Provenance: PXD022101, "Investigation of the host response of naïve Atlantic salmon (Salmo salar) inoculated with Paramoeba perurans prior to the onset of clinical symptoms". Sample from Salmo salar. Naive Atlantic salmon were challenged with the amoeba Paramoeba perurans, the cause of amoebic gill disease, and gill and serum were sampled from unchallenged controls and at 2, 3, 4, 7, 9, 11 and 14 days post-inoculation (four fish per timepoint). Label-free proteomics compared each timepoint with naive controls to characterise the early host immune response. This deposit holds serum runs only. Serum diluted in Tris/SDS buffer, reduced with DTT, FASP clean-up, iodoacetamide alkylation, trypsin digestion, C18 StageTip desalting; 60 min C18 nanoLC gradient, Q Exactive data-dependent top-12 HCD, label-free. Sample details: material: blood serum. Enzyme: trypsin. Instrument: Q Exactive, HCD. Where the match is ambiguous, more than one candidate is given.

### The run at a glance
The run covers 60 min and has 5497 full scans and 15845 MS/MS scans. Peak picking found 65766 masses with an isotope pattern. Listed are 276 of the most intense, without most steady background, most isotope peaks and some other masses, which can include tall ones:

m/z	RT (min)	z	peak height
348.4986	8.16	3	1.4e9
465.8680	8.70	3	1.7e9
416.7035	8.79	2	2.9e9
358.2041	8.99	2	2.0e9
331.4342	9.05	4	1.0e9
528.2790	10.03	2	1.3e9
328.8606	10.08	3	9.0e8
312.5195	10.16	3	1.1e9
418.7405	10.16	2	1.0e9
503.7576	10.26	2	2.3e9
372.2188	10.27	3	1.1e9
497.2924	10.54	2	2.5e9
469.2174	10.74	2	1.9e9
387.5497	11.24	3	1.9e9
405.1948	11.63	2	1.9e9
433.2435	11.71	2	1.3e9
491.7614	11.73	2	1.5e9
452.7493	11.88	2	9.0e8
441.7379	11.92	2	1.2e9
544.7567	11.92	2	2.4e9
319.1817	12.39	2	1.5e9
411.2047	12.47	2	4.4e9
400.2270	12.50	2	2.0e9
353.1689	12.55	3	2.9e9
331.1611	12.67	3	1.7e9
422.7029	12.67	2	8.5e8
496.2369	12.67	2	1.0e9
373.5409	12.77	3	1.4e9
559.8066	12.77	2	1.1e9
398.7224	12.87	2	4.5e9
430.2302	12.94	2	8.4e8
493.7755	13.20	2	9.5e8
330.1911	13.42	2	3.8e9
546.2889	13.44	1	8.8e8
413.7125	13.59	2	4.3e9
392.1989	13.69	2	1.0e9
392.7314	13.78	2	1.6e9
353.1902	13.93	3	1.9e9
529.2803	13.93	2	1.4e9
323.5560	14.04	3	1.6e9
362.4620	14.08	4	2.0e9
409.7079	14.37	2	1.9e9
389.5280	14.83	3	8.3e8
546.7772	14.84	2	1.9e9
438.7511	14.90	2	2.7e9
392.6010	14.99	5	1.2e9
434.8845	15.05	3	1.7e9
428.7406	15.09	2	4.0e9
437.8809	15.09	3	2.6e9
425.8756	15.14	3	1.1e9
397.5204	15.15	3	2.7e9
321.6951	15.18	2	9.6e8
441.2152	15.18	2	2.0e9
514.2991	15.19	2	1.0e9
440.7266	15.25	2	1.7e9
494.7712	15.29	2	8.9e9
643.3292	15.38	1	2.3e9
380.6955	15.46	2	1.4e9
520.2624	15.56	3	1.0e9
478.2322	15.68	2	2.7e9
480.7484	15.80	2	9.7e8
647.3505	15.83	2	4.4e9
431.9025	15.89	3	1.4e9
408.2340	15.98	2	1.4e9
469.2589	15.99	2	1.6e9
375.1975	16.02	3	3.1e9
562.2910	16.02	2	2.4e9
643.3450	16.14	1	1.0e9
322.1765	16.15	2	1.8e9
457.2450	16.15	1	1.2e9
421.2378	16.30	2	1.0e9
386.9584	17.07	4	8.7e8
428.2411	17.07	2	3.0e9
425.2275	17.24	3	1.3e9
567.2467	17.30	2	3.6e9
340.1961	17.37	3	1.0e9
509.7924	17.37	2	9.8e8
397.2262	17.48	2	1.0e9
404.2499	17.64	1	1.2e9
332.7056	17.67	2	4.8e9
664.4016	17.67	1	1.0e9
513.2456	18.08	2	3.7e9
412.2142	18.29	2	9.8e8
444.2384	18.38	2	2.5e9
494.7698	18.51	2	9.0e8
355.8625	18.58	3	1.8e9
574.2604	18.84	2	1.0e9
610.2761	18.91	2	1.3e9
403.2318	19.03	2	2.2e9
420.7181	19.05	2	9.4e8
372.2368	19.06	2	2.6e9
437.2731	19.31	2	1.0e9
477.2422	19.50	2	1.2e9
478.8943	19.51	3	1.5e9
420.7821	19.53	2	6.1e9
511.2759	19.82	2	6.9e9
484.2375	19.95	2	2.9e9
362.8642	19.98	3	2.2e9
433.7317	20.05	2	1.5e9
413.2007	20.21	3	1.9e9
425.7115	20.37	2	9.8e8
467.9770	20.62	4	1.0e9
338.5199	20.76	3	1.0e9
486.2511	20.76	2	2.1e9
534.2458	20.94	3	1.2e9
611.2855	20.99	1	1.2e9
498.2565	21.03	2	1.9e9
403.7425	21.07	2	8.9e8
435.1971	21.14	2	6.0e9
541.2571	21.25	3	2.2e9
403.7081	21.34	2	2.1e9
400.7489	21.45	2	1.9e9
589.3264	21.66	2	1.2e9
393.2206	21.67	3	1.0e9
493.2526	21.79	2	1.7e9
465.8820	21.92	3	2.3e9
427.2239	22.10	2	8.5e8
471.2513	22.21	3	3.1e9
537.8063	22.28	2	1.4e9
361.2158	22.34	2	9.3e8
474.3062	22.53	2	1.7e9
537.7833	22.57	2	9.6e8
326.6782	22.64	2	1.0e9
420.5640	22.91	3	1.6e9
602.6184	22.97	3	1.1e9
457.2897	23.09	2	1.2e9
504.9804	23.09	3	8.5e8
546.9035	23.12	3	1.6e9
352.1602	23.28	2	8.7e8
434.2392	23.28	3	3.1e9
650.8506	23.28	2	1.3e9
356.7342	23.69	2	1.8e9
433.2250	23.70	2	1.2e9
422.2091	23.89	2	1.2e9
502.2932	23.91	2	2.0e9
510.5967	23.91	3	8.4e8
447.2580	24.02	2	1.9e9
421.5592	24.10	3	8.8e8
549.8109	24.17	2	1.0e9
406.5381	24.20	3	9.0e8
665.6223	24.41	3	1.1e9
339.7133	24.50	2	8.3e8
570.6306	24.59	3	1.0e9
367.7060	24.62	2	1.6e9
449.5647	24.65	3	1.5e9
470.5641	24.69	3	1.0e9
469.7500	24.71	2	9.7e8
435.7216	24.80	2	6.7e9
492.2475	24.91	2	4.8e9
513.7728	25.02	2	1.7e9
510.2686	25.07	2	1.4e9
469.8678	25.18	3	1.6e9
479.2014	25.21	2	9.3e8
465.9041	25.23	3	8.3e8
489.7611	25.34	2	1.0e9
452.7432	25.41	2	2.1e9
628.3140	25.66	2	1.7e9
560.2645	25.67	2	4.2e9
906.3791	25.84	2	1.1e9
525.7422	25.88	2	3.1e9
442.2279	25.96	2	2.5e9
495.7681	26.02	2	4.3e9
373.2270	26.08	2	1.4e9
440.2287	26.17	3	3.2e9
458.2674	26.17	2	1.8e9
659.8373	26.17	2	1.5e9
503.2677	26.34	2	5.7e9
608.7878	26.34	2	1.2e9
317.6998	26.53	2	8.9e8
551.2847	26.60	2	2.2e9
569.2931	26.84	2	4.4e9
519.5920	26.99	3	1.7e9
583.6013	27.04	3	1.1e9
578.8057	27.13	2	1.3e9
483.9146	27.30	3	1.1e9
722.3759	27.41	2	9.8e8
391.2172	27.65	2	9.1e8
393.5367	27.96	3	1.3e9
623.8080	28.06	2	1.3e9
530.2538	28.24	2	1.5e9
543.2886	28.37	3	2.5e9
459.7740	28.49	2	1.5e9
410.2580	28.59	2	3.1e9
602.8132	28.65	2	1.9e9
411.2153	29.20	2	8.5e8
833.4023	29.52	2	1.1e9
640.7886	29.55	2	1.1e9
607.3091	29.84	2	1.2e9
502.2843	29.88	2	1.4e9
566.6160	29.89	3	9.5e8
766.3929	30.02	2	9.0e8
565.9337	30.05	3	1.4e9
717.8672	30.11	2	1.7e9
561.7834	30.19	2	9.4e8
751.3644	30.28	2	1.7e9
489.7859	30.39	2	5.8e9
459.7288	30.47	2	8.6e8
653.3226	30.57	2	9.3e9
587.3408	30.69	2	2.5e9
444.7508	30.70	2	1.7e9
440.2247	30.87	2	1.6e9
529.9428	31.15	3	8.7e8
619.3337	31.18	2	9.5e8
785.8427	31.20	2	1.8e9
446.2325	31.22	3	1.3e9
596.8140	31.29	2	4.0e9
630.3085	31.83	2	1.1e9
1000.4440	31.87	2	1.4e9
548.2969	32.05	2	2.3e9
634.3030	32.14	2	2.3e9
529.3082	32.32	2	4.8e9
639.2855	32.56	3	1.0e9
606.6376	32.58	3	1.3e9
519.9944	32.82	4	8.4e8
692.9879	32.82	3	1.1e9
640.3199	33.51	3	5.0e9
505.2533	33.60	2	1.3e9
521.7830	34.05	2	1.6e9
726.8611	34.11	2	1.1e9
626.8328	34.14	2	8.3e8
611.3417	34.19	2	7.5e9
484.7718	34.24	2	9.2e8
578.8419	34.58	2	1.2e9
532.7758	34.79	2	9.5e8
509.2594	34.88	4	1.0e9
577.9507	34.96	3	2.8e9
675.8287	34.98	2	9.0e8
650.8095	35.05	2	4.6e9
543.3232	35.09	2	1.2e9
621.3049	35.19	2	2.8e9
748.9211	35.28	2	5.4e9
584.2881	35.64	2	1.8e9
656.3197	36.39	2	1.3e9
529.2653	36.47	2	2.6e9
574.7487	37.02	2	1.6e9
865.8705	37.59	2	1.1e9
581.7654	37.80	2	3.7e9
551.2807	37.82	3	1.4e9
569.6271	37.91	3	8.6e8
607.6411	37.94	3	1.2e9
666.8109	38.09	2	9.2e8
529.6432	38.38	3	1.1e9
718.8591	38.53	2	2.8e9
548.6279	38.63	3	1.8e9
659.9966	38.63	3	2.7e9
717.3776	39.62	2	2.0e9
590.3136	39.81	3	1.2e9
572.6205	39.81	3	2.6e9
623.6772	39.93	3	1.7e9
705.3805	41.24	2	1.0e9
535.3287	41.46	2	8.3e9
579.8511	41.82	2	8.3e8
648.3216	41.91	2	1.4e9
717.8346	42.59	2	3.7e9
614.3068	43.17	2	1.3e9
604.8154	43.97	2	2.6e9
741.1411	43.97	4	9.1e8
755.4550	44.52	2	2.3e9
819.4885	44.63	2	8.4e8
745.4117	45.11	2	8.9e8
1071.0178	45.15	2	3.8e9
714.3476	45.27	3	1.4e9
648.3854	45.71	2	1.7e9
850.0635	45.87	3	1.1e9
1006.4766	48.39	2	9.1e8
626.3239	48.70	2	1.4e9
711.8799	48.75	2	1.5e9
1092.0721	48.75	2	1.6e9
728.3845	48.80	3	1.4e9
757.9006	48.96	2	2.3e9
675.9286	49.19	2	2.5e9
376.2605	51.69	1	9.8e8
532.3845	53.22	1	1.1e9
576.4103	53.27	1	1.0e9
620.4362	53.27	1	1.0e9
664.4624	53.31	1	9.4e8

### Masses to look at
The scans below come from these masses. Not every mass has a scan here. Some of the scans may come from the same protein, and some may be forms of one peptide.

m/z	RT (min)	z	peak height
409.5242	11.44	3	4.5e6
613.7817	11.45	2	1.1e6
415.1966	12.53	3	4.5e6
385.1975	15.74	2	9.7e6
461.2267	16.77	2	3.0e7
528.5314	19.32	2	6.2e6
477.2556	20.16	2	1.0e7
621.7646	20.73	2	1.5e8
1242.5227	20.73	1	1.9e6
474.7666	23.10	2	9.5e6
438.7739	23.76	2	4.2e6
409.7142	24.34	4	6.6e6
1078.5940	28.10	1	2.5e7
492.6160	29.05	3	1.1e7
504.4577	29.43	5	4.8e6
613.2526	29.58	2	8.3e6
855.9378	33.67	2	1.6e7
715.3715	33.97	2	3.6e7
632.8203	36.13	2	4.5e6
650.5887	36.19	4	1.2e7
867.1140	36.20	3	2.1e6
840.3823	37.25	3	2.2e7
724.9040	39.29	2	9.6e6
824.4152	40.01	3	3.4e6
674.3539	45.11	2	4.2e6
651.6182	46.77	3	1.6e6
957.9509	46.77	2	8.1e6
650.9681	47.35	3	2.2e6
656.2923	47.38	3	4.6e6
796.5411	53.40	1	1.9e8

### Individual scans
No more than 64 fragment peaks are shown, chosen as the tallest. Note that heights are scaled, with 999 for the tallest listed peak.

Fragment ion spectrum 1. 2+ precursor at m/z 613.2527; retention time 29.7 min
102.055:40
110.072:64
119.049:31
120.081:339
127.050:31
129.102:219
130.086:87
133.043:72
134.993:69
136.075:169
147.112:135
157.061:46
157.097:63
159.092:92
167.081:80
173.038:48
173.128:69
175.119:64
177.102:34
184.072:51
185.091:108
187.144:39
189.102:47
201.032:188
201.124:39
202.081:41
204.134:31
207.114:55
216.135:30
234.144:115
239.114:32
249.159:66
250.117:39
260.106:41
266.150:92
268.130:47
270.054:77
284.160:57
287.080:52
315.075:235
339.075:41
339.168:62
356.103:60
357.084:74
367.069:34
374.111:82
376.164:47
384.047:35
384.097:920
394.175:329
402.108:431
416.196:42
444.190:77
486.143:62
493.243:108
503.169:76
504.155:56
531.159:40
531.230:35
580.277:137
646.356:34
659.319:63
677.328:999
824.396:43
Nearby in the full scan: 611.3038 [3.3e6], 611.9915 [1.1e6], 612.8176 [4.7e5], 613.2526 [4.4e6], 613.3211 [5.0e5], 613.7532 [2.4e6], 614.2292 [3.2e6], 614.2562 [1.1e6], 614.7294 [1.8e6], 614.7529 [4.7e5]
Peaks accounted for: y1 +K = 147.112, y2 +S = 234.144, y3 +C[+57.0215] = 394.175, y4 +V = 493.243, y5 +S = 580.277, y6 +P = 677.328, y6(2+) = 339.168, y7 +F = 824.396, b2 +C[+39.9949]G = 201.032, b3 +N = 315.075, b4 +S = 402.108, y1-H2O = 129.102, y1-NH3 = 130.086, y2-H2O = 216.135, y3-H2O = 376.164, y6-H2O = 659.319, b4-H2O = 384.097, b5-H2O = 531.159, a2 = 173.038, a3 = 287.080, a4 = 374.111, internal-PS-CO = 157.097, internal-PS-H2O = 167.081, internal-NS-H2O = 184.072, internal-PS = 185.091, internal-NS = 202.081, internal-VC[+57.0215] = 260.106, internal-PSV-H2O = 266.150, internal-PSV = 284.160, internal-PSVC[+57.0215] = 444.190, Imm-F = 120.081, Imm-C(cam) = 133.043
Peptide call: C[+39.9949]GNSFPSVC[+57.0215]SK [75%]
From: Lactose-binding lectin l-2 (AJL2, Q800Z5), if the peptide is right

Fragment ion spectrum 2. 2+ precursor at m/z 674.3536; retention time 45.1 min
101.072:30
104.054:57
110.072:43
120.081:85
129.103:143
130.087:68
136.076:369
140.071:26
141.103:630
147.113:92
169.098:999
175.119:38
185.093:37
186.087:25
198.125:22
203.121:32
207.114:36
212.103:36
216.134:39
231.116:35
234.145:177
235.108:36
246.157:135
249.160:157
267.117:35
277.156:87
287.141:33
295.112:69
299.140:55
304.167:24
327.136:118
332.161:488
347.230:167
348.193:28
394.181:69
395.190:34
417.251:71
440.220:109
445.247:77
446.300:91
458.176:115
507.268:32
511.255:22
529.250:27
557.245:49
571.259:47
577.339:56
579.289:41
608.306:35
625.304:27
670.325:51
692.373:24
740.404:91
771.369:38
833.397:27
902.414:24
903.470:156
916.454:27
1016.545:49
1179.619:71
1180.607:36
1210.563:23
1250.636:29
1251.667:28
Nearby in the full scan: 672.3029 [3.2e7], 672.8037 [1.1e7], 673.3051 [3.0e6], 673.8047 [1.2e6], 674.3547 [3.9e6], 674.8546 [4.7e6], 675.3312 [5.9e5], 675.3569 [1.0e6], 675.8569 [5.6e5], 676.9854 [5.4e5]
Peaks accounted for: y1 +K = 147.113, y2 +S = 234.145, y3 +L = 347.230, y4 +V = 446.300, y5 +M = 577.339, y6 +Y = 740.404, y7 +Y = 903.470, y8 +I = 1016.545, y9 +Y = 1179.619, b2 +PA = 169.098, b3 +Y = 332.161, b4 +I = 445.247, b5 +Y = 608.306, b6 +Y = 771.369, b7 +M = 902.414, y1-H2O = 129.103, y1-NH3 = 130.087, y2-H2O = 216.134, a2 = 141.103, a3 = 304.167, a4 = 417.251, internal-MV-CO = 203.121, internal-AY-CO = 207.114, internal-MV = 231.116, internal-AY = 235.108, internal-YI-CO = 249.160, internal-YM-CO = 267.117, internal-YI = 277.156, internal-YM = 295.112, internal-YY-CO = 299.140, internal-YY = 327.136, internal-AYI = 348.193, internal-YMV = 394.181, internal-YIY = 440.220, internal-YYM = 458.176, internal-YMVL = 507.268, internal-AYIY = 511.255, internal-YYMV = 557.245, internal-IYYM = 571.259, Imm-M = 104.054, Imm-Y = 136.076
Peptide call: PAYIYYMVLSK [99%]
From: Complement C4-B (LOC106581002, A0A1S3NRS7)

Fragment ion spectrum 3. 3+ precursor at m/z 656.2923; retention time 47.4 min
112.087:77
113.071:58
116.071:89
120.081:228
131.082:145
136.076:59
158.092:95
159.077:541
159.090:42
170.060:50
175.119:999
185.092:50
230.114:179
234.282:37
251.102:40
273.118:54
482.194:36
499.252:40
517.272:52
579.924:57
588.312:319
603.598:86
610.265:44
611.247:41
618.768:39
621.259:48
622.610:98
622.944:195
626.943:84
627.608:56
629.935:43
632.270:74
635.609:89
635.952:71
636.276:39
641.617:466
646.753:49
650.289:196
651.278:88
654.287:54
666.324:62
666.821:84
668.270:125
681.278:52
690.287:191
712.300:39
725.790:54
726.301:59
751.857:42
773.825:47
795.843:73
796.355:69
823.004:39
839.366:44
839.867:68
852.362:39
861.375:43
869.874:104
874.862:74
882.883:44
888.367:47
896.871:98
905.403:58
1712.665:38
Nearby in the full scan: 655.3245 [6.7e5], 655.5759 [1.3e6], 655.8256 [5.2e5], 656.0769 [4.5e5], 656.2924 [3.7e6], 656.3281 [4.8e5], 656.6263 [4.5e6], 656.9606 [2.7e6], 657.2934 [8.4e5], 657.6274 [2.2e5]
Peaks accounted for: y1 +R = 175.119, y4 +VQD = 517.272, y5 +A = 588.312, y7 +FD[+37.9469] = 888.367, y11(2+) = 651.278, y14(2+) +STT = 795.843, y15(3+) +F = 579.924, y17(3+) +GA = 622.610, b2 +TG = 159.077, b3 +A = 230.114, y1-NH3 = 158.092, y2-NH3 = 273.118, a2 = 131.082, p-H2O(3+) = 650.289, Imm-R-NH3 = 112.087, Imm-F = 120.081, Imm-W = 159.090, y17(3+) 13C = 622.944
Peptide call: TGAFSTTWIGGFDAVQDR with a calcium ion in place of two protons (+37.947 Da) (unlocalised) [40%]
From: Lactose-binding lectin l-2 (AJL2, Q800Z5), if the peptide is right

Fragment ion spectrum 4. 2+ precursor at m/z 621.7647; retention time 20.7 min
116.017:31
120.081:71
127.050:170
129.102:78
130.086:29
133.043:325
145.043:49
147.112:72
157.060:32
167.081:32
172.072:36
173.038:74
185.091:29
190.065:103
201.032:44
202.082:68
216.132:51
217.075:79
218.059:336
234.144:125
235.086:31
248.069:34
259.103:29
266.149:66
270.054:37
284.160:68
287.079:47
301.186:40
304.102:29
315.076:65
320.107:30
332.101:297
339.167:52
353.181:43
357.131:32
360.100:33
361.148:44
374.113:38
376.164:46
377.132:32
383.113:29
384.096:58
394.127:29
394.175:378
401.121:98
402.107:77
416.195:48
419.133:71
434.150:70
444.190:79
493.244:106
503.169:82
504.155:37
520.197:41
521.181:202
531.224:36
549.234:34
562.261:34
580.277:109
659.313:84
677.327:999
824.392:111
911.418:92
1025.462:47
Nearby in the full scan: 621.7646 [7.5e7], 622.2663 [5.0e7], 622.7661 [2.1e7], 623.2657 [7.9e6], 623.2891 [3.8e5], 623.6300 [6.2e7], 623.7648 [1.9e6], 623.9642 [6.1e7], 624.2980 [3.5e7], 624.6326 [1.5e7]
Peaks accounted for: y1 +K = 147.112, y2 +S = 234.144, y3 +C[+57.0215] = 394.175, y4 +V = 493.244, y5 +S = 580.277, y6 +P = 677.327, y6(2+) = 339.167, y7 +F = 824.392, y8 +S = 911.418, y9 +N = 1025.462, b2 +C[+57.0215]G = 218.059, b3 +N = 332.101, b4 +S = 419.133, y1-H2O = 129.102, y1-NH3 = 130.086, y2-H2O = 216.132, y3-H2O = 376.164, y5-H2O = 562.261, y6-H2O = 659.313, b3-NH3 = 315.076, b4-H2O = 401.121, b4-NH3 = 402.107, a1 = 133.043, a2 = 190.065, a3 = 304.102, internal-PS-H2O = 167.081, internal-GN = 172.072, internal-PS = 185.091, internal-NS = 202.082, internal-C[+57.0215]S = 248.069, internal-GNS = 259.103, internal-PSV-H2O = 266.149, internal-PSV = 284.160, internal-PSVC[+57.0215] = 444.190, internal-PSVC[+57.0215]S = 531.224, Imm-F = 120.081
Peptide call: C[+57.0215]GNSFPSVC[+57.0215]SK [99%]
From: Lactose-binding lectin l-2 (AJL2, Q800Z5)

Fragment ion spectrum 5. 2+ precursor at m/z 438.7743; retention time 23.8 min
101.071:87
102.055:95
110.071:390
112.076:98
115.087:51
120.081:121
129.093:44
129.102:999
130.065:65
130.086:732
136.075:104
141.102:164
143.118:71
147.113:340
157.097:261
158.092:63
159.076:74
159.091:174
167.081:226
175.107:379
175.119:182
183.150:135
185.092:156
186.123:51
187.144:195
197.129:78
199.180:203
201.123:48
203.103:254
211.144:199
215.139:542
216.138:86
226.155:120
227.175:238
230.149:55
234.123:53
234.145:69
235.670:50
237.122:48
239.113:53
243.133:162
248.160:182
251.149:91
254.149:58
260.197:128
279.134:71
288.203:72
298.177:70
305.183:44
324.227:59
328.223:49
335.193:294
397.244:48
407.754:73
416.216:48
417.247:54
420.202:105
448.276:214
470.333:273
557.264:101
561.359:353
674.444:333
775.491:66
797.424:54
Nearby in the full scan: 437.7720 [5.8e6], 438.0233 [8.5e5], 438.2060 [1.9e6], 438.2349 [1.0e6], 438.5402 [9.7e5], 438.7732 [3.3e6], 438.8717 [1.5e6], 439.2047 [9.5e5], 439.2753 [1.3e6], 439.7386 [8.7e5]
Peaks accounted for: y1 +K = 147.113, y2 +T = 248.160, y3 +S = 335.193, y4 +L = 448.276, y5 +L = 561.359, y6 +I = 674.444, y7 +T = 775.491, b2 +TT = 203.103, y1-H2O = 129.102, y1-NH3 = 130.086, y2-H2O = 230.149, b2-H2O = 185.092, b3-H2O = 298.177, a2 = 175.107, internal-TIL = 328.223
Peptide call: TTILLSTK [99%]
From: a variant or close relative of Complement C4-B (LOC106581002, A0A1S3NRS7)

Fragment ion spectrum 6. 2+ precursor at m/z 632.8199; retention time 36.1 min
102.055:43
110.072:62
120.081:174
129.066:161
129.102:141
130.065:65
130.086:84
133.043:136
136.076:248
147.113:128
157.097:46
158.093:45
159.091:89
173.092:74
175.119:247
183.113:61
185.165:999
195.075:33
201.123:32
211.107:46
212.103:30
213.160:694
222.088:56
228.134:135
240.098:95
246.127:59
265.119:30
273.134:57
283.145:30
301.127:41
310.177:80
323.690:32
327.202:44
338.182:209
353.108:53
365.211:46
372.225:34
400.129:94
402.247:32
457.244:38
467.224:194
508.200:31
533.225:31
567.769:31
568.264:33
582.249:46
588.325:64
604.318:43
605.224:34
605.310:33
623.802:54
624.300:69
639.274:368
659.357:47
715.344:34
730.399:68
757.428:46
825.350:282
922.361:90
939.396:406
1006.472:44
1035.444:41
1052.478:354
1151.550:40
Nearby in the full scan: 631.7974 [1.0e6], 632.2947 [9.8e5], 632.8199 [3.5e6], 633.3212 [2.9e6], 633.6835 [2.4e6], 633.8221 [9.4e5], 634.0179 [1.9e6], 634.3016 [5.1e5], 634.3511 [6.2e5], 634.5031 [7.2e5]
Peaks accounted for: y1 +R = 175.119, y2 +Y = 338.182, y3 +E = 467.224, y4 +D = 582.249, y5 +G = 639.274, y6 +W = 825.350, y7 +N = 939.396, y8 +I = 1052.478, y9 +V = 1151.550, b2 +IV = 213.160, y1-NH3 = 158.093, y7-NH3 = 922.361, y8-NH3 = 1035.444, y9-NH3(2+) = 567.769, a2 = 185.165, p-NH3(2+) = 624.300, internal-IN = 228.134, internal-NW-CO = 273.134, internal-NW = 301.127, internal-VIN = 327.202, Imm-E = 102.055, Imm-Y = 136.076, Imm-W = 159.091
Peptide call: IVINWGDEYR [99%]
From: Lactose-binding lectin l-2 (AJL2, Q800Z5)

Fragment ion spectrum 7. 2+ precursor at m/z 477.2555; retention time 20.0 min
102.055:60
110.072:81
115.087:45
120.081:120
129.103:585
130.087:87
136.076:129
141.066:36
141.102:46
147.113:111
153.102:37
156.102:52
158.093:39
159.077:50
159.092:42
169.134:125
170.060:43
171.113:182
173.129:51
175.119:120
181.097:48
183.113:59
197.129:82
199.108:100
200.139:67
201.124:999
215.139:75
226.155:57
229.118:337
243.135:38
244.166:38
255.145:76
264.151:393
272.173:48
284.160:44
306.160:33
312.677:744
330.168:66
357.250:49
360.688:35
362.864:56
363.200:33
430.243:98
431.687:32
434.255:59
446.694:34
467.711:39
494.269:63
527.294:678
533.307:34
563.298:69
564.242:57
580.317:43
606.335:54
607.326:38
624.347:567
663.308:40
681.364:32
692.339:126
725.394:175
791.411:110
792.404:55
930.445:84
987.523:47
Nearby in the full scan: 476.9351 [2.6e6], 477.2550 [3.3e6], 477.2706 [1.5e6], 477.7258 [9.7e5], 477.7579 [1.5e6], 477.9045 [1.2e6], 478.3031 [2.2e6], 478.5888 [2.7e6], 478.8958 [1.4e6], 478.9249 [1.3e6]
Peaks accounted for: y1 +R = 175.119, y2 +P = 272.173, y4 +GT = 430.243, y5 +P = 527.294, y5(2+) = 264.151, y6 +P = 624.347, y6(2+) = 312.677, y7 +T = 725.394, y7(2+) = 363.200, b2 +DI = 229.118, b3 +T = 330.168, y1-NH3 = 158.093, y2-NH3 = 255.145, y6-H2O = 606.335, y6-NH3 = 607.326, a2 = 201.124, internal-GT-H2O = 141.066, internal-GT = 159.077, internal-TP-CO = 171.113, internal-TP-H2O = 181.097, internal-IT-H2O = 197.129, internal-TP = 199.108, internal-IT = 215.139
Peptide call: DITPPGTPR [99%]
From: Complement C4-B (LOC106581002, A0A1S3NRS7)

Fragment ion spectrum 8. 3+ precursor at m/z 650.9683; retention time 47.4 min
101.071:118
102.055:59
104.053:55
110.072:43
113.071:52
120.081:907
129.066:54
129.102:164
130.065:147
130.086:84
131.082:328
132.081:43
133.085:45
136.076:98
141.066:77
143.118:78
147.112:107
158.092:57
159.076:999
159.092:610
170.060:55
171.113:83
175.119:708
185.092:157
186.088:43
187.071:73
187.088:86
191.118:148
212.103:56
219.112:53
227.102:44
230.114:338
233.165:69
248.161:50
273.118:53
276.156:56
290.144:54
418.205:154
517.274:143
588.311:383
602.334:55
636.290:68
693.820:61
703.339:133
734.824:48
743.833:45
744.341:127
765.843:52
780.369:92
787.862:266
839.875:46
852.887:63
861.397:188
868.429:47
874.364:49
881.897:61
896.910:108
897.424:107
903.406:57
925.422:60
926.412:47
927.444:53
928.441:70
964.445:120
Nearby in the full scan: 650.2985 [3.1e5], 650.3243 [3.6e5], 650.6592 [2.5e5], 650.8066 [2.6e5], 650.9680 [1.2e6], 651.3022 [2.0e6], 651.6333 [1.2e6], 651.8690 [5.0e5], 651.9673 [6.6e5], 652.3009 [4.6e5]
Peaks accounted for: none
Peptide call: no peptide assigned

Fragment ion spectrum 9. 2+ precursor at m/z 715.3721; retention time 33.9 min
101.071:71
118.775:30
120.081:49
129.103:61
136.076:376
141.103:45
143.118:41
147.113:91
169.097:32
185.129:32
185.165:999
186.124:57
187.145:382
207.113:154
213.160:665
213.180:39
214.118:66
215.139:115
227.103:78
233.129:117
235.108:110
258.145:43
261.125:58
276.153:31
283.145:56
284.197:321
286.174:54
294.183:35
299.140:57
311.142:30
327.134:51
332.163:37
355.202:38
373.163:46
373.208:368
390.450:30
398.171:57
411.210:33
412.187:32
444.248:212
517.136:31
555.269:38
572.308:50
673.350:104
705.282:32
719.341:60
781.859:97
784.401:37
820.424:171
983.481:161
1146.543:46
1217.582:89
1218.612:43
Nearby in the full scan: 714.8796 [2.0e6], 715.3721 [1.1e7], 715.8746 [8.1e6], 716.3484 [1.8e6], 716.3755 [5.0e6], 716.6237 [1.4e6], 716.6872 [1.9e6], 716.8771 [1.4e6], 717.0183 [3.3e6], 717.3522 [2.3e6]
Peaks accounted for: y1 +K = 147.113, y2 +E = 276.153, y3 +P = 373.208, y4 +A = 444.248, y5 +Q = 572.308, y6 +T = 673.350, y7 +F = 820.424, y8 +Y = 983.481, y9 +Y = 1146.543, y10 +A = 1217.582, b2 +LV = 213.160, b3 +A = 284.197, y1-H2O = 129.103, y2-H2O = 258.145, y3-H2O = 355.202, y5-NH3 = 555.269, a2 = 185.165, internal-AP-CO = 141.103, internal-AP = 169.097, internal-AY-CO = 207.113, internal-PE = 227.103, internal-AY = 235.108, internal-YF-CO = 283.145, internal-YY-CO = 299.140, internal-YF = 311.142, internal-YY = 327.134, internal-AYY = 398.171, internal-YFT = 412.187, Imm-Q = 101.071, Imm-F = 120.081, Imm-Y = 136.076
Peptide call: LVAYYFTQAPEK [99%]
From: Complement C4-B (LOC106581002, A0A1S3NRS7)

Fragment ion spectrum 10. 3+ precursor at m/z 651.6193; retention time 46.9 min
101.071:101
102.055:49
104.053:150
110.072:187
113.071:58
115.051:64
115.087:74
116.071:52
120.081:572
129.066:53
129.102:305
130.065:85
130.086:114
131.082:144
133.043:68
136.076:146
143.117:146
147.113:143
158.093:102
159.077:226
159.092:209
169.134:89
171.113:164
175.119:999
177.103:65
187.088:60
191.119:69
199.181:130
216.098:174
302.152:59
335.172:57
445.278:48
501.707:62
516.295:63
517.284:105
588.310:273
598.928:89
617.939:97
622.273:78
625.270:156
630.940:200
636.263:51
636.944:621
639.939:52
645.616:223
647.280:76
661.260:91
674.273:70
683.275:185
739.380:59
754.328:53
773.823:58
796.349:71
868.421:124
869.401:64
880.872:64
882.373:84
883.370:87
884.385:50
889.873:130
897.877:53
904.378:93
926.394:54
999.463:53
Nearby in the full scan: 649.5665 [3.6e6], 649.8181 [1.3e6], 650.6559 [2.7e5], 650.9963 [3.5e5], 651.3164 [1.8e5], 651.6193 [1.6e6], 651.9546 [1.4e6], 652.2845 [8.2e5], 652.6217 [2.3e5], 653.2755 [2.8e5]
Peaks accounted for: y1 +R = 175.119, y5 = 588.310, y9(2+) = 501.707, y16(3+) = 598.928, y17(2+) +G = 926.394, y17(3+) = 617.939, b2 +TG = 159.077, b3 +G = 216.098, y1-NH3 = 158.093, a2 = 131.082, p-H2O(3+) = 645.616, Imm-Q = 101.071, Imm-F = 120.081, Imm-W = 159.092
Peptide call: TGGFSTTWIGGFDAVQDR with a calcium ion in place of two protons (+37.947 Da) (unlocalised) [40%]
From: a variant or close relative of Lactose-binding lectin l-2 (AJL2, Q800Z5), if the peptide is right

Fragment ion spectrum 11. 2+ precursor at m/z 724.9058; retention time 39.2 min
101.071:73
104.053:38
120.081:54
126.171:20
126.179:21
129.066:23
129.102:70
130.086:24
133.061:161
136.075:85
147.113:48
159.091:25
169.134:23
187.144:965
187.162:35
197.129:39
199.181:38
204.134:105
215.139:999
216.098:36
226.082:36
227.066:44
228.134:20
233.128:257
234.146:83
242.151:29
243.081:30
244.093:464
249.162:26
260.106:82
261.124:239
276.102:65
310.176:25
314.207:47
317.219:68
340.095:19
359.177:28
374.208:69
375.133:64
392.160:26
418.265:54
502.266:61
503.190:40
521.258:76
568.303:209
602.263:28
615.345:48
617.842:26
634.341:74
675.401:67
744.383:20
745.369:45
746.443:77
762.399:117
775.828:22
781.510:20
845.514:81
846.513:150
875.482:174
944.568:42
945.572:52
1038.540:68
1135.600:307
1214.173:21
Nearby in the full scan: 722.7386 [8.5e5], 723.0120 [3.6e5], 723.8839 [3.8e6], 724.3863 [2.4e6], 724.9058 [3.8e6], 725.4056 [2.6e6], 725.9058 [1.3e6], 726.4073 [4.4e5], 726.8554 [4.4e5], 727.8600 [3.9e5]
Peaks accounted for: y1 +K = 147.113, y2 +S = 234.146, y5 +SAE = 521.258, y6 +L = 634.341, y7 +Q = 762.399, y8 +I = 875.482, y9 +Y = 1038.540, y10 +P = 1135.600, y10(2+) = 568.303, y11(2+) +V = 617.842, b2 +TI = 215.139, b3 +V = 314.207, y1-H2O = 129.102, y1-NH3 = 130.086, y7-H2O = 744.383, y7-NH3 = 745.369, b2-H2O = 197.129, a2 = 187.144, internal-PY-CO = 233.128, internal-IQ = 242.151, internal-PY = 261.124, internal-PYI = 374.208, internal-PYIQ = 502.266, Imm-Q = 101.071, Imm-Y = 136.075
Peptide call: TIVPYIQLSAESK [99%]
From: Complement C4-B (LOC106581002, A0A1S3NRS7)
Likely also present: DQMQVVAGSLTLGK (2+, m/z 723.88): y2 = 204.134, b2 = 244.093, y3 = 317.219, b3 = 375.133, y4 = 418.265, b4 = 503.190, b5 = 602.263, y7 = 675.401, y8 = 746.443, y9 = 845.514

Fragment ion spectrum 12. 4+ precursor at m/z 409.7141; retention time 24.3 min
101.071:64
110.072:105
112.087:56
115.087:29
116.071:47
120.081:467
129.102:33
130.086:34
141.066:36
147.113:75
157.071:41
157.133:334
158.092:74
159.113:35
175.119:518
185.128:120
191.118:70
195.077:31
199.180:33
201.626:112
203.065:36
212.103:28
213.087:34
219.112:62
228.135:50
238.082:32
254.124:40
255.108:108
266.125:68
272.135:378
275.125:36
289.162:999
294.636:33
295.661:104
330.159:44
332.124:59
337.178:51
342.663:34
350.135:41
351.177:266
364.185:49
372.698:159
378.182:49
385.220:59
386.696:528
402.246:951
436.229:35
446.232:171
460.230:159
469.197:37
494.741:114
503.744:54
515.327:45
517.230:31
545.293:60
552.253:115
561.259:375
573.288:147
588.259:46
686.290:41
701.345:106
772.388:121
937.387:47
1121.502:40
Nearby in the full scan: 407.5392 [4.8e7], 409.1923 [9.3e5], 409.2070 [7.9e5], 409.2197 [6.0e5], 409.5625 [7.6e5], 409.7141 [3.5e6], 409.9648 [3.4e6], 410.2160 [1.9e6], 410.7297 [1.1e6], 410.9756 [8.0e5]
Peaks accounted for: y1 +R = 175.119, y2 +N = 289.162, y3 +I = 402.246, y3(2+) = 201.626, y4 +I = 515.327, b2 +AL = 185.128, b4 +NH = 436.229, b5 +H = 573.288, b6 +Q = 701.345, b6(2+) = 351.177, b7 +A = 772.388, b7(2+) = 386.696, b8(2+) +F = 460.230, b9(2+) +S = 503.744, b10 +D = 1121.502, b10(2+) = 561.259, y1-NH3 = 158.092, y2-NH3 = 272.135, y3-NH3 = 385.220, b6-NH3(2+) = 342.663, b7-NH3(2+) = 378.182, b9-H2O(2+) = 494.741, b10-H2O(2+) = 552.253, a2 = 157.133, a5 = 545.293, internal-AF-CO = 191.118, internal-SD = 203.065, internal-AF = 219.112, internal-LN = 228.135, internal-HQ = 266.125, internal-HH = 275.125, internal-FSD-H2O = 332.124, internal-FSD = 350.135, internal-NHHQ = 517.230, Imm-Q = 101.071, Imm-H = 110.072, Imm-R-NH3 = 112.087, Imm-F = 120.081
Peptide call: ALNHHQAFSDIINR [99%]
From: Complement C4-B (LOC106581002, A0A1S3NRS7)

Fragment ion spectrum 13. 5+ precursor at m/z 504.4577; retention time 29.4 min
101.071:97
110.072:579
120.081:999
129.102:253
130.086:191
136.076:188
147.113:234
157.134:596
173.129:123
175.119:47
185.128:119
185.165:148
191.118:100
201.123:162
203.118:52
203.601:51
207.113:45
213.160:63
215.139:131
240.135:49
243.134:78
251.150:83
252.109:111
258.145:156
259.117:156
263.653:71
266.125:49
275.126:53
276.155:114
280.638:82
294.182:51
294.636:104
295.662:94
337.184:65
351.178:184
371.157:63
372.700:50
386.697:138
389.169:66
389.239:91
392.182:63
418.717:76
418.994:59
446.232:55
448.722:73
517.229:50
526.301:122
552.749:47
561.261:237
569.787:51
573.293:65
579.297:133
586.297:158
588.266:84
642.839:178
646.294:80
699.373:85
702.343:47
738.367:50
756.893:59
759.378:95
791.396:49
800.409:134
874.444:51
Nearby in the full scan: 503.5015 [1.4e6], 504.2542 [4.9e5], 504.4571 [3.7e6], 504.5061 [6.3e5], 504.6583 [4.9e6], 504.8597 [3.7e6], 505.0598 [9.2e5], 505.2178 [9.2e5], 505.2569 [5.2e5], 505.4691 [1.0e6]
Against scan 12, this peptide measures about 882.42 Da heavier. The peaks in common include scan 12's b2, b5, b6(2+), b7(2+) and b10(2+). Moved by the same mass, divided by the ion's charge: that scan's y3(2+) to 642.839 (y10(2+) here).
Peaks accounted for: y1 +K = 147.113, y2 +E = 276.155, y3 +L = 389.239, y4 +H = 526.301, y4(2+) = 263.653, y9(2+) = 586.297, y10(2+) +I = 642.839, y12(2+) +DI = 756.893, y13(2+) +S = 800.409, b2 +AL = 185.128, b5 +NHH = 573.293, b6(2+) +Q = 351.178, b7(2+) +A = 386.697, b10(2+) +FSD = 561.261, b20(3+) = 791.396, y1-H2O = 129.102, y1-NH3 = 130.086, y2-H2O = 258.145, b10-NH3(2+) = 552.749, a2 = 157.134, internal-LE-CO = 215.139, internal-LE = 243.134, internal-HL = 251.150, internal-NH = 252.109, internal-HQ = 266.125, internal-HH = 275.126, internal-NHH = 389.169, internal-NHHQ = 517.229, Imm-Q = 101.071, Imm-H = 110.072, Imm-F = 120.081, Imm-Y = 136.076
Peptide call: ALNHHQAFSDIINRYPDHLEK [99%]
From: Complement C4-B (LOC106581002, A0A1S3NRS7)

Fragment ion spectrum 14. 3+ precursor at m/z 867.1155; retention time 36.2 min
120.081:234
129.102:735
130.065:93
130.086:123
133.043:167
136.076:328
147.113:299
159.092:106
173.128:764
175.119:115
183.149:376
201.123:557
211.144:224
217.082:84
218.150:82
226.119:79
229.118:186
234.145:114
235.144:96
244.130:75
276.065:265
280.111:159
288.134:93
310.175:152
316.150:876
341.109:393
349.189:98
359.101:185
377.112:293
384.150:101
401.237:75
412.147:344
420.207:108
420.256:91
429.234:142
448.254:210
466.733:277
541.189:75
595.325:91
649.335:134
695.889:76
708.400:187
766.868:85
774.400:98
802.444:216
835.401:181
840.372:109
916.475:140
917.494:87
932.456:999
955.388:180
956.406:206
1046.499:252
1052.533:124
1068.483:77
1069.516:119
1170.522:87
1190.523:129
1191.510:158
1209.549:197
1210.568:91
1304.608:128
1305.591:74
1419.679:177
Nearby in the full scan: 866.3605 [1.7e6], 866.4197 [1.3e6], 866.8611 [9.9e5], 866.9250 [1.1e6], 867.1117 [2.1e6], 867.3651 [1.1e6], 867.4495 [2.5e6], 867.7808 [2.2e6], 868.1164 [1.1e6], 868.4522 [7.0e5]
Peaks accounted for: y1 +R = 175.119, y5 = 649.335, y7 +GE = 835.401, y8 +P = 932.456, y8(2+) = 466.733, y9 +N = 1046.499, y10 +Y = 1209.549, y12 +PI = 1419.679, y13(2+) +K = 774.400, b3 +KGY = 349.189, b4 +V = 448.254, b5 +F = 595.325, b6 +I = 708.400, b9 +QTD = 1052.533, b12(2+) +KPI = 695.889, a4 = 420.256, Imm-F = 120.081, Imm-Y = 136.076
Peptide call: KGYVFIQTDKPIYNPGENVNFR [99%]
From: Complement C4-B (LOC106581002, A0A1S3NRS7)

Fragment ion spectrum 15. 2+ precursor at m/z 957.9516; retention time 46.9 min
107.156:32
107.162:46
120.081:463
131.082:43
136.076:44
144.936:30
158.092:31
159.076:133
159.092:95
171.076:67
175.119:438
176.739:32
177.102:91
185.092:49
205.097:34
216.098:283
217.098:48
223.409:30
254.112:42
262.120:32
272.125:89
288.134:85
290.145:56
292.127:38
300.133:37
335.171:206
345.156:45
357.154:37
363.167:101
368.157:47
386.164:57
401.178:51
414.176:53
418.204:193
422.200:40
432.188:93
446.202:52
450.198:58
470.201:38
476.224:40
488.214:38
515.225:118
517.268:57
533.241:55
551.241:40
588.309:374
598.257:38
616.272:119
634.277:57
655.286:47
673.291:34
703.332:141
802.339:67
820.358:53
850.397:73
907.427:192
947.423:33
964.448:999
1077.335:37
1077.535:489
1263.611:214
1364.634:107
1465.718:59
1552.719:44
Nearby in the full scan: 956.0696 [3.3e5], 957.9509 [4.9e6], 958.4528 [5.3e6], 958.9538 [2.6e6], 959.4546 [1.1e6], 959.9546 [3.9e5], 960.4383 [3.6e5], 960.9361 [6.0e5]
Peaks accounted for: y1 +R = 175.119, y2 +D = 290.145, y3 +Q = 418.204, y4 +V = 517.268, y5 +A = 588.309, y6 +D = 703.332, y7 +F = 850.397, y8 +G = 907.427, y9 +G = 964.448, y10 +I = 1077.535, y11 +W = 1263.611, y13 +TT = 1465.718, y14 +S = 1552.719, b2 +TG = 159.076, b3 +G = 216.098, b4 +F = 363.167, b5 +S = 450.198, b6 +T = 551.241, y1-NH3 = 158.092, y3-NH3 = 401.178, y9-NH3 = 947.423, b4-H2O = 345.156, b5-H2O = 432.188, b6-H2O = 533.241, b7-H2O = 634.277, b8-H2O = 820.358, a2 = 131.082, a4 = 335.171, a5 = 422.200, internal-GF-CO = 177.102, internal-GF = 205.097, internal-GGF = 262.120, internal-TW = 288.134, internal-GFS = 292.127, Imm-F = 120.081, Imm-W = 159.092
Peptide call: TGGFSTTWIGGFDAVQDR [99%]
From: a variant or close relative of Lactose-binding lectin l-2 (AJL2, Q800Z5)

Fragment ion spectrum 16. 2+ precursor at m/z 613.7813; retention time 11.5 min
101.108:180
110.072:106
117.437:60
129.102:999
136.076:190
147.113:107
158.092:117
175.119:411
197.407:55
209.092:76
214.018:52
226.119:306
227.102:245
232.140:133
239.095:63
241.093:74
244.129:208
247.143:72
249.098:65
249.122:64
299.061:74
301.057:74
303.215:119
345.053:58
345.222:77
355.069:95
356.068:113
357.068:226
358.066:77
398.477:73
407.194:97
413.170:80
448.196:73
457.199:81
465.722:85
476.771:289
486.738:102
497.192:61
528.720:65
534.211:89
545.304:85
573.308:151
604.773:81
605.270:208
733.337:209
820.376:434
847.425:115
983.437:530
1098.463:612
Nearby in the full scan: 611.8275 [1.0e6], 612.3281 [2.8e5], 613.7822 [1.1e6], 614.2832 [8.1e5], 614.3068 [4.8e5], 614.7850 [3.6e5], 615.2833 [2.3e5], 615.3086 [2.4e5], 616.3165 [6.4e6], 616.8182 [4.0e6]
Peaks accounted for: y1 +R = 175.119, y2 +G = 232.140, y3 +I = 345.222, y5 +NN = 573.308, y6 +C[+57.0215] = 733.337, y7 +S = 820.376, y8 +Y = 983.437, y9 +D = 1098.463, b2 +KD = 244.129, b3 +Y = 407.194, y1-NH3 = 158.092, b2-H2O = 226.119, b2-NH3 = 227.102, a1 = 101.108, p-H2O(2+) = 604.773, p-NH3(2+) = 605.270, Imm-Y = 136.076
Peptide call: KDYSC[+57.0215]NNIGR [99%]
From: Complement C4-B (LOC106581002, A0A1S3NRS7)

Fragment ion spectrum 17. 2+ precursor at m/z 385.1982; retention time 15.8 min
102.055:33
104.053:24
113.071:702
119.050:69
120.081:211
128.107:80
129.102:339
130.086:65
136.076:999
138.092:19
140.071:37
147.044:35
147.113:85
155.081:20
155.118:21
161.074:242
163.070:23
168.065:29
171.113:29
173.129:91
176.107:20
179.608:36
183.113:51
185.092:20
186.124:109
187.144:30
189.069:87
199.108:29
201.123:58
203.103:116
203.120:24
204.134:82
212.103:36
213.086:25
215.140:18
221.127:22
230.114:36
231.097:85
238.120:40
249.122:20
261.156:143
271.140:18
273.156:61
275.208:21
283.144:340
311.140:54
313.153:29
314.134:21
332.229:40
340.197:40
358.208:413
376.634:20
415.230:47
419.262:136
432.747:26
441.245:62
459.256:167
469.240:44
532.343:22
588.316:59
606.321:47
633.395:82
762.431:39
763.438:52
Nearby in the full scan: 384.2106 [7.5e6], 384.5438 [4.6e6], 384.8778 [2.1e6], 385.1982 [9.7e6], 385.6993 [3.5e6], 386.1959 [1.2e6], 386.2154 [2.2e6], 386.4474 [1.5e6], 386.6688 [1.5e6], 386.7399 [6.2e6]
Peaks accounted for: y1 +K = 147.113, y2 +G = 204.134, y3 +G = 261.156, y4 +P = 358.208, y4(2+) = 179.608, y5 +T = 459.256, y6 +F = 606.321, b2 +YF = 311.140, y1-H2O = 129.102, y1-NH3 = 130.086, y2-H2O = 186.124, y4-H2O = 340.197, y5-H2O = 441.245, y5-H2O(2+) = 221.127, y6-H2O = 588.316, a2 = 283.144, internal-PG = 155.081, internal-TP-CO = 171.113, internal-TP = 199.108, internal-PGG = 212.103, internal-FT = 249.122, internal-TPGG = 313.153, Imm-F = 120.081, Imm-Y = 136.076
Peptide call: YFTPGGK [99%]
From: Complement C4-B (LOC106581002, A0A1S3NRS7)
Likely also present: GMVTETISGKK (3+, m/z 384.21): b2 = 189.069, y2 = 275.208, y3 = 332.229, y4 = 419.262, y5 = 532.343, y6 = 633.395, y7 = 762.431

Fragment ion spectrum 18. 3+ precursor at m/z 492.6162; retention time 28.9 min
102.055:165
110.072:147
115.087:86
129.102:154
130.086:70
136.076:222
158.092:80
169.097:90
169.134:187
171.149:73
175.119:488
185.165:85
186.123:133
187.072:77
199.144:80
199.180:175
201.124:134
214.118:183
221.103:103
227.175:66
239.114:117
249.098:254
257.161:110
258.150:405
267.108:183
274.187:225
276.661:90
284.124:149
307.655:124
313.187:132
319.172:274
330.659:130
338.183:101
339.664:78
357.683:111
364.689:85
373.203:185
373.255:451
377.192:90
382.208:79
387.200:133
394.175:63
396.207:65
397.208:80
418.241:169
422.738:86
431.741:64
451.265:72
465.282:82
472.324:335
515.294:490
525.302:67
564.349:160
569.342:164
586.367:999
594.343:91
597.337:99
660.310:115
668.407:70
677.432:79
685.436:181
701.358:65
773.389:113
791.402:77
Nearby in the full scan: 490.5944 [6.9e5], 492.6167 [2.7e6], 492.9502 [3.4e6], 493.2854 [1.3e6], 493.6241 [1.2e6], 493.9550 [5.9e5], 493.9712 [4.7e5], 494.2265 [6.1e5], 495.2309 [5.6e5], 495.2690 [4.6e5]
Peaks accounted for: y1 +R = 175.119, y2 +V = 274.187, y3 +V = 373.255, y4 +V = 472.324, y5 +N = 586.367, y6 +V = 685.436, b2 +EH = 267.108, b6(2+) = 339.664, b7 +L = 791.402, b7(2+) = 396.207, y1-NH3 = 158.092, y2-NH3 = 257.161, y5-NH3 = 569.342, y6-NH3 = 668.407, b2-H2O = 249.098, b3-H2O = 377.192, b6-H2O = 660.310, b6-H2O(2+) = 330.659, b7-H2O = 773.389, b7-H2O(2+) = 387.200, a1 = 102.055, a2 = 239.114, internal-PA = 169.097, internal-VV-CO = 171.149, internal-VN-CO = 186.123, internal-AD = 187.072, internal-VV = 199.144, internal-VN = 214.118, internal-PAD = 284.124, internal-VNV = 313.187, internal-PADL = 397.208, Imm-H = 110.072
Peptide call: EHKPADLVNVVVR [99%]
From: Complement C4-B (LOC106581002, A0A1S3NRS7)

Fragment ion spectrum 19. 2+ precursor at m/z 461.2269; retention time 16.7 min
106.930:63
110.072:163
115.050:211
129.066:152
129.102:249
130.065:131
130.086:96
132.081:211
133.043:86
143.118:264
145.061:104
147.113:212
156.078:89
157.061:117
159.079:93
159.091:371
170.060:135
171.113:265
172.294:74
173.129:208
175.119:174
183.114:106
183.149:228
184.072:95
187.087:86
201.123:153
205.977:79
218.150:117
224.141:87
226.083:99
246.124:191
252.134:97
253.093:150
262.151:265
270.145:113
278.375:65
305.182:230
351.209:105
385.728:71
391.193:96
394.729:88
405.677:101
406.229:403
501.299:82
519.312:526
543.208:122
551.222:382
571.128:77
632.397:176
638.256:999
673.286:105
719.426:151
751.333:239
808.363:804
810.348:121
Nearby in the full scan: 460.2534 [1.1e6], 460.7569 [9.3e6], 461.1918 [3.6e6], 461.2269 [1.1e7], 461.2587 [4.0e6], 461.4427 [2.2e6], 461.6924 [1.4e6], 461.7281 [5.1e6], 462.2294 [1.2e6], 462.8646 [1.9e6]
Peaks accounted for: y1 +R = 175.119, y2 +S = 262.151, y3 +E = 391.193, y4 +C[+57.0215] = 551.222, y5 +S = 638.256, y7 +GL = 808.363, b2 +LG = 171.113, a2 = 143.118, Imm-C(cam) = 133.043
Peptide call: LGLSC[+57.0215]ESR [99%]
From: Complement C4-B (LOC106581002, A0A1S3NRS7)

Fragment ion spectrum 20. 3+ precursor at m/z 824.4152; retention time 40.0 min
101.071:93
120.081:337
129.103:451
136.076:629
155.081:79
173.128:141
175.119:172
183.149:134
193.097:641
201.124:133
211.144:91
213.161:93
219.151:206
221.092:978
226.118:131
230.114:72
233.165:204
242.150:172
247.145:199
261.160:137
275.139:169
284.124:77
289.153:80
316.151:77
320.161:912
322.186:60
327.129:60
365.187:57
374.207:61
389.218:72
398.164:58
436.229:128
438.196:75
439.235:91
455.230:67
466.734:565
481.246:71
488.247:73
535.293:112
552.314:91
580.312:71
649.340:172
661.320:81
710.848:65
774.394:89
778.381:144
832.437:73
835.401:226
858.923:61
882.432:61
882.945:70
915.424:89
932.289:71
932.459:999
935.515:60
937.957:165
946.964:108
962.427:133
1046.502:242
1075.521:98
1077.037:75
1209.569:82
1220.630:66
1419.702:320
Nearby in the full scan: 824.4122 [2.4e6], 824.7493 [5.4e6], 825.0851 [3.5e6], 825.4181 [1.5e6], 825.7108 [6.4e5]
Compared with scan 14, this peptide measures about 128.10 Da lighter. Recurring here: that scan's y5, y7, y8, y8(2+), y9, y10, y12 and y13(2+). Shifted by that mass: scan 14's b3 to 221.092 (b2 here), b4 to 320.161 (b3 here), b6 to 580.312 (b5 here).
Peaks accounted for: y1 +R = 175.119, y2 +F = 322.186, y3 +N = 436.229, y4 +V = 535.293, y5 +N = 649.340, y6 +E = 778.381, y7 +G = 835.401, y8 +P = 932.459, y8(2+) = 466.734, y9 +N = 1046.502, y10 +Y = 1209.569, y12 +PI = 1419.702, y13(2+) +K = 774.394, y15(2+) +TD = 882.432, b2 +GY = 221.092, b3 +V = 320.161, b5 +FI = 580.312, b19(2+) = 1075.521, y8-NH3 = 915.424, y16-NH3(2+) = 937.957, a2 = 193.097, a5 = 552.314, internal-PG = 155.081, internal-PI-CO = 183.149, internal-PI = 211.144, internal-VF-CO = 219.151, internal-QT = 230.114, internal-FI-CO = 233.165, internal-IQ = 242.150, internal-VF = 247.145, internal-FI = 261.160, internal-PGE = 284.124, internal-PIY = 374.207, internal-FIQ = 389.218, internal-NPGE = 398.164, internal-PIYN = 488.247, Imm-Q = 101.071, Imm-F = 120.081, Imm-Y = 136.076
Peptide call: GYVFIQTDKPIYNPGENVNFR [99%]
From: Complement C4-B (LOC106581002, A0A1S3NRS7)

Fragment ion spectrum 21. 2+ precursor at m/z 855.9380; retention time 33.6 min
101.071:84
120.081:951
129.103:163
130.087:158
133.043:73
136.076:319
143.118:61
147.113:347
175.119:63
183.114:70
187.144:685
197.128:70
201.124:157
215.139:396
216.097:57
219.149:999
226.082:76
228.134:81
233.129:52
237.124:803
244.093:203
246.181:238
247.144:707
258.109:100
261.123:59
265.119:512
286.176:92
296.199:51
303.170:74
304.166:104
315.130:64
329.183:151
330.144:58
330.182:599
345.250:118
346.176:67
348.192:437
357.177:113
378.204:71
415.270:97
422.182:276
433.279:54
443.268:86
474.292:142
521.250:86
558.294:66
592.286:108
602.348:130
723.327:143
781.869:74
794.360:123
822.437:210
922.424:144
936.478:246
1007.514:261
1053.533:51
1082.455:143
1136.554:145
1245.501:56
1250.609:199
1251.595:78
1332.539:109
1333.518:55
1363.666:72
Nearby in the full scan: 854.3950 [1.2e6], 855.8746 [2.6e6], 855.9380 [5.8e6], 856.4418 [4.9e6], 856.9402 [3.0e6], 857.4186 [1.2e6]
Peaks accounted for: y1 +K = 147.113, y2 +V = 246.181, y3 +V = 345.250, y4 +E = 474.292, y5 +Q = 602.348, y7 +GY = 822.437, y8 +N = 936.478, y9 +A = 1007.514, y10 +E = 1136.554, y11 +N = 1250.609, b2 +FV = 247.144, b3 +T = 348.192, y1-H2O = 129.103, y1-NH3 = 130.087, b3-H2O = 330.182, b4-H2O = 443.268, b5-NH3 = 558.294, a2 = 219.149, internal-VT-H2O = 183.114, internal-TL-CO = 187.144, internal-TL-H2O = 197.128, internal-VT = 201.124, internal-TL = 215.139, internal-NE-CO = 216.097, internal-NE-H2O = 226.082, internal-LN = 228.134, internal-NE = 244.093, internal-QE = 258.109, internal-NEA = 315.130, internal-TLN = 329.183, internal-LNE = 357.177, Imm-Q = 101.071, Imm-F = 120.081, Imm-Y = 136.076
Peptide call: FVTLNEANGYQEVVK [99%]
From: Complement C4-B (LOC106581002, A0A1S3NRS7)
Likely also present: TYLSYC[+57.0215]QAMAVSC[+57.0215]R (2+, m/z 855.37): y1 = 175.119, b2 = 265.119, b3 = 378.204, y3 = 422.182, y4 = 521.250, y5 = 592.286, y6 = 723.327, y7 = 794.360, y8 = 922.424, y9 = 1082.455

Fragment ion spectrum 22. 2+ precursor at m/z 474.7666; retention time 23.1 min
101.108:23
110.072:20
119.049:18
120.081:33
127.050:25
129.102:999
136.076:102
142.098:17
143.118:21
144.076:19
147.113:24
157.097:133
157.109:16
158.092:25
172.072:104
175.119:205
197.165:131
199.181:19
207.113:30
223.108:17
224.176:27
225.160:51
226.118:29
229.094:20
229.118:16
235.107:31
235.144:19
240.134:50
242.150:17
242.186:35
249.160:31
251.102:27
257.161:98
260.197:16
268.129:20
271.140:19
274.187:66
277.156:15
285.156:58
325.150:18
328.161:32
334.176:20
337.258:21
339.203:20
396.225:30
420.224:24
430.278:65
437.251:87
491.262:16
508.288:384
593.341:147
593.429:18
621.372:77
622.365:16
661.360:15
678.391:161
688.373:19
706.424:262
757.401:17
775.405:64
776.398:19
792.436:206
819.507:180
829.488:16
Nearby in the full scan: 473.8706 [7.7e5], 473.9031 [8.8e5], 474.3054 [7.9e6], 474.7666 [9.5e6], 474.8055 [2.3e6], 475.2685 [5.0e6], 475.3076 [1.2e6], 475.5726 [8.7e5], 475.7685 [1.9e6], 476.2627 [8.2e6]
Peaks accounted for: y1 +R = 175.119, y2 +V = 274.187, y3 +Y = 437.251, y4 +A = 508.288, y5 +I = 621.372, y6 +G = 678.391, y7 +N = 792.436, b2 +GV = 157.097, b3 +N = 271.140, b4 +G = 328.161, y1-H2O = 157.109, y1-NH3 = 158.092, y2-NH3 = 257.161, y3-NH3 = 420.224, y4-NH3 = 491.262, y6-NH3 = 661.360, y7-NH3 = 775.405, a2 = 129.102, internal-NG-CO = 144.076, internal-NG = 172.072, internal-AY-CO = 207.113, internal-AY = 235.107, internal-GIA = 242.150, internal-NGI = 285.156, internal-AYV = 334.176, Imm-Y = 136.076
Peptide call: GVNGIAYVR [99%]
From: Complement C4-B (LOC106581002, A0A1S3NRS7)
Likely also present: KLLYGVVR (2+, m/z 474.30): b2 = 242.186, y4 = 430.278, y5 = 593.341, y6 = 706.424, y7 = 819.507

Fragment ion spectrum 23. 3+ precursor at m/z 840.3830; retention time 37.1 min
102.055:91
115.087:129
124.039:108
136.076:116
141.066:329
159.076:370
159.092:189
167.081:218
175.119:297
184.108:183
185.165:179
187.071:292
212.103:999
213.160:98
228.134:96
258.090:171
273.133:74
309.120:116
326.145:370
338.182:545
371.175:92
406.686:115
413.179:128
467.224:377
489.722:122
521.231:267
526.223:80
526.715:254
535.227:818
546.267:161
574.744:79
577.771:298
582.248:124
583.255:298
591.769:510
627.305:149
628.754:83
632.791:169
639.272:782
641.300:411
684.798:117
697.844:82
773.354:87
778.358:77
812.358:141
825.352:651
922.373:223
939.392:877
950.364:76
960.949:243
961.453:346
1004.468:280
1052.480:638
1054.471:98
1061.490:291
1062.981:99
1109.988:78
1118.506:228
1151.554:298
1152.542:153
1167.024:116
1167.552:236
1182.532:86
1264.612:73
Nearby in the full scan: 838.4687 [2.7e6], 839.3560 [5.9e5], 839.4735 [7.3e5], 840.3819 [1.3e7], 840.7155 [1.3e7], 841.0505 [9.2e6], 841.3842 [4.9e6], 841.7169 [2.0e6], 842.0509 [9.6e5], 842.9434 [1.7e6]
Relative to scan 6, the neutral mass is about 1254.50 Da heavier. The peaks in common include that scan's y2, y3, y4, y5, y6, y7, y8 and y9.
Peaks accounted for: y1 +R = 175.119, y2 +Y = 338.182, y3 +E = 467.224, y4 +D = 582.248, y5 +G = 639.272, y6 +W = 825.352, y6(2+) = 413.179, y7 +N = 939.392, y8 +I = 1052.480, y9 +V = 1151.554, y10 +I = 1264.612, y16(2+) = 960.949, y17(2+) +S = 1004.468, y18(2+) +N = 1061.490, y19(2+) +N = 1118.506, y20(2+) +P = 1167.024, y20(3+) = 778.358, b2 +GE = 187.071, b13(2+) = 684.798, y7-NH3 = 922.373, y19-NH3(2+) = 1109.988, a2 = 159.076, internal-PN-CO = 184.108, internal-IV-CO = 185.165, internal-PN = 212.103, internal-IV = 213.160, internal-IN = 228.134, internal-PC[+57.0215] = 258.090, internal-PNN = 326.145, internal-PC[+57.0215]I = 371.175, Imm-E = 102.055, Imm-Y = 136.076, Imm-W = 159.092, y16(2+) 13C = 961.453
Peptide call: GEPNNSGGREPC[+57.0215]IVINWGDEYR [99%]
From: Lactose-binding lectin l-2 (AJL2, Q800Z5)

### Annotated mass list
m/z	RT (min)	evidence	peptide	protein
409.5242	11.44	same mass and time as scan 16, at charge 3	KDYSC[+57.0215]NNIGR	Complement C4-B (A0A1S3NRS7)
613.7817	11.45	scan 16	KDYSC[+57.0215]NNIGR	Complement C4-B (A0A1S3NRS7)
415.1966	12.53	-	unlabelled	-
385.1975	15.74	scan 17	YFTPGGK	Complement C4-B (A0A1S3NRS7)
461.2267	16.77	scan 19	LGLSC[+57.0215]ESR	Complement C4-B (A0A1S3NRS7)
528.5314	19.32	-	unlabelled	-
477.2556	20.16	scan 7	DITPPGTPR	Complement C4-B (A0A1S3NRS7)
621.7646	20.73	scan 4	C[+57.0215]GNSFPSVC[+57.0215]SK	AJL2
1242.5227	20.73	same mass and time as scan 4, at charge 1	C[+57.0215]GNSFPSVC[+57.0215]SK	AJL2
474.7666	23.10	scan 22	GVNGIAYVR	Complement C4-B (A0A1S3NRS7)
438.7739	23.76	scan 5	TTILLSTK	a variant or close relative of Complement C4-B (A0A1S3NRS7)
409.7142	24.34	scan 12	ALNHHQAFSDIINR	Complement C4-B (A0A1S3NRS7)
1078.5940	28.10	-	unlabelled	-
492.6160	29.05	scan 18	EHKPADLVNVVVR	Complement C4-B (A0A1S3NRS7)
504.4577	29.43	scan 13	ALNHHQAFSDIINRYPDHLEK	Complement C4-B (A0A1S3NRS7)
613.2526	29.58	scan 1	C[+39.9949]GNSFPSVC[+57.0215]SK (uncertain)	AJL2, if the peptide is right
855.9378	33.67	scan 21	FVTLNEANGYQEVVK	Complement C4-B (A0A1S3NRS7)
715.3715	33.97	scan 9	LVAYYFTQAPEK	Complement C4-B (A0A1S3NRS7)
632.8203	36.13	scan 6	IVINWGDEYR	AJL2
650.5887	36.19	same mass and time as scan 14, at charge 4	KGYVFIQTDKPIYNPGENVNFR	Complement C4-B (A0A1S3NRS7)
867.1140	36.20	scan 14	KGYVFIQTDKPIYNPGENVNFR	Complement C4-B (A0A1S3NRS7)
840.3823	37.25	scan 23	GEPNNSGGREPC[+57.0215]IVINWGDEYR	AJL2
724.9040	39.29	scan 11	TIVPYIQLSAESK	Complement C4-B (A0A1S3NRS7)
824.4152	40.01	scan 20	GYVFIQTDKPIYNPGENVNFR	Complement C4-B (A0A1S3NRS7)
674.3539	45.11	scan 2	PAYIYYMVLSK	Complement C4-B (A0A1S3NRS7)
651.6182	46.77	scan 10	TGGFSTTWIGGFDAVQDR + a calcium ion in place of two protons (+37.947 Da) (site open) (only a guess)	a variant or close relative of AJL2, if the peptide is right
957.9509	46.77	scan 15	TGGFSTTWIGGFDAVQDR	a variant or close relative of AJL2
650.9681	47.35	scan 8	unlabelled	-
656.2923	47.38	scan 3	TGAFSTTWIGGFDAVQDR + a calcium ion in place of two protons (+37.947 Da) (site open) (only a guess)	AJL2, if the peptide is right
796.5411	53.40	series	probably an ethoxylated polymer, one of a series 44.026 Da apart in neutral mass	-

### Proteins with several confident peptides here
- Scans 2, 5, 7, 9, 11, 12, 13, 14, 16, 17, 18, 19, 20, 21 and 22: 15 peptides of Complement C4-B (LOC106581002, A0A1S3NRS7) or of its close relatives.
- Scans 4, 6, 15 and 23: 4 peptides of Lactose-binding lectin l-2 (AJL2, Q800Z5) or of its close relatives. Scans 1, 3 and 10 may belong here too.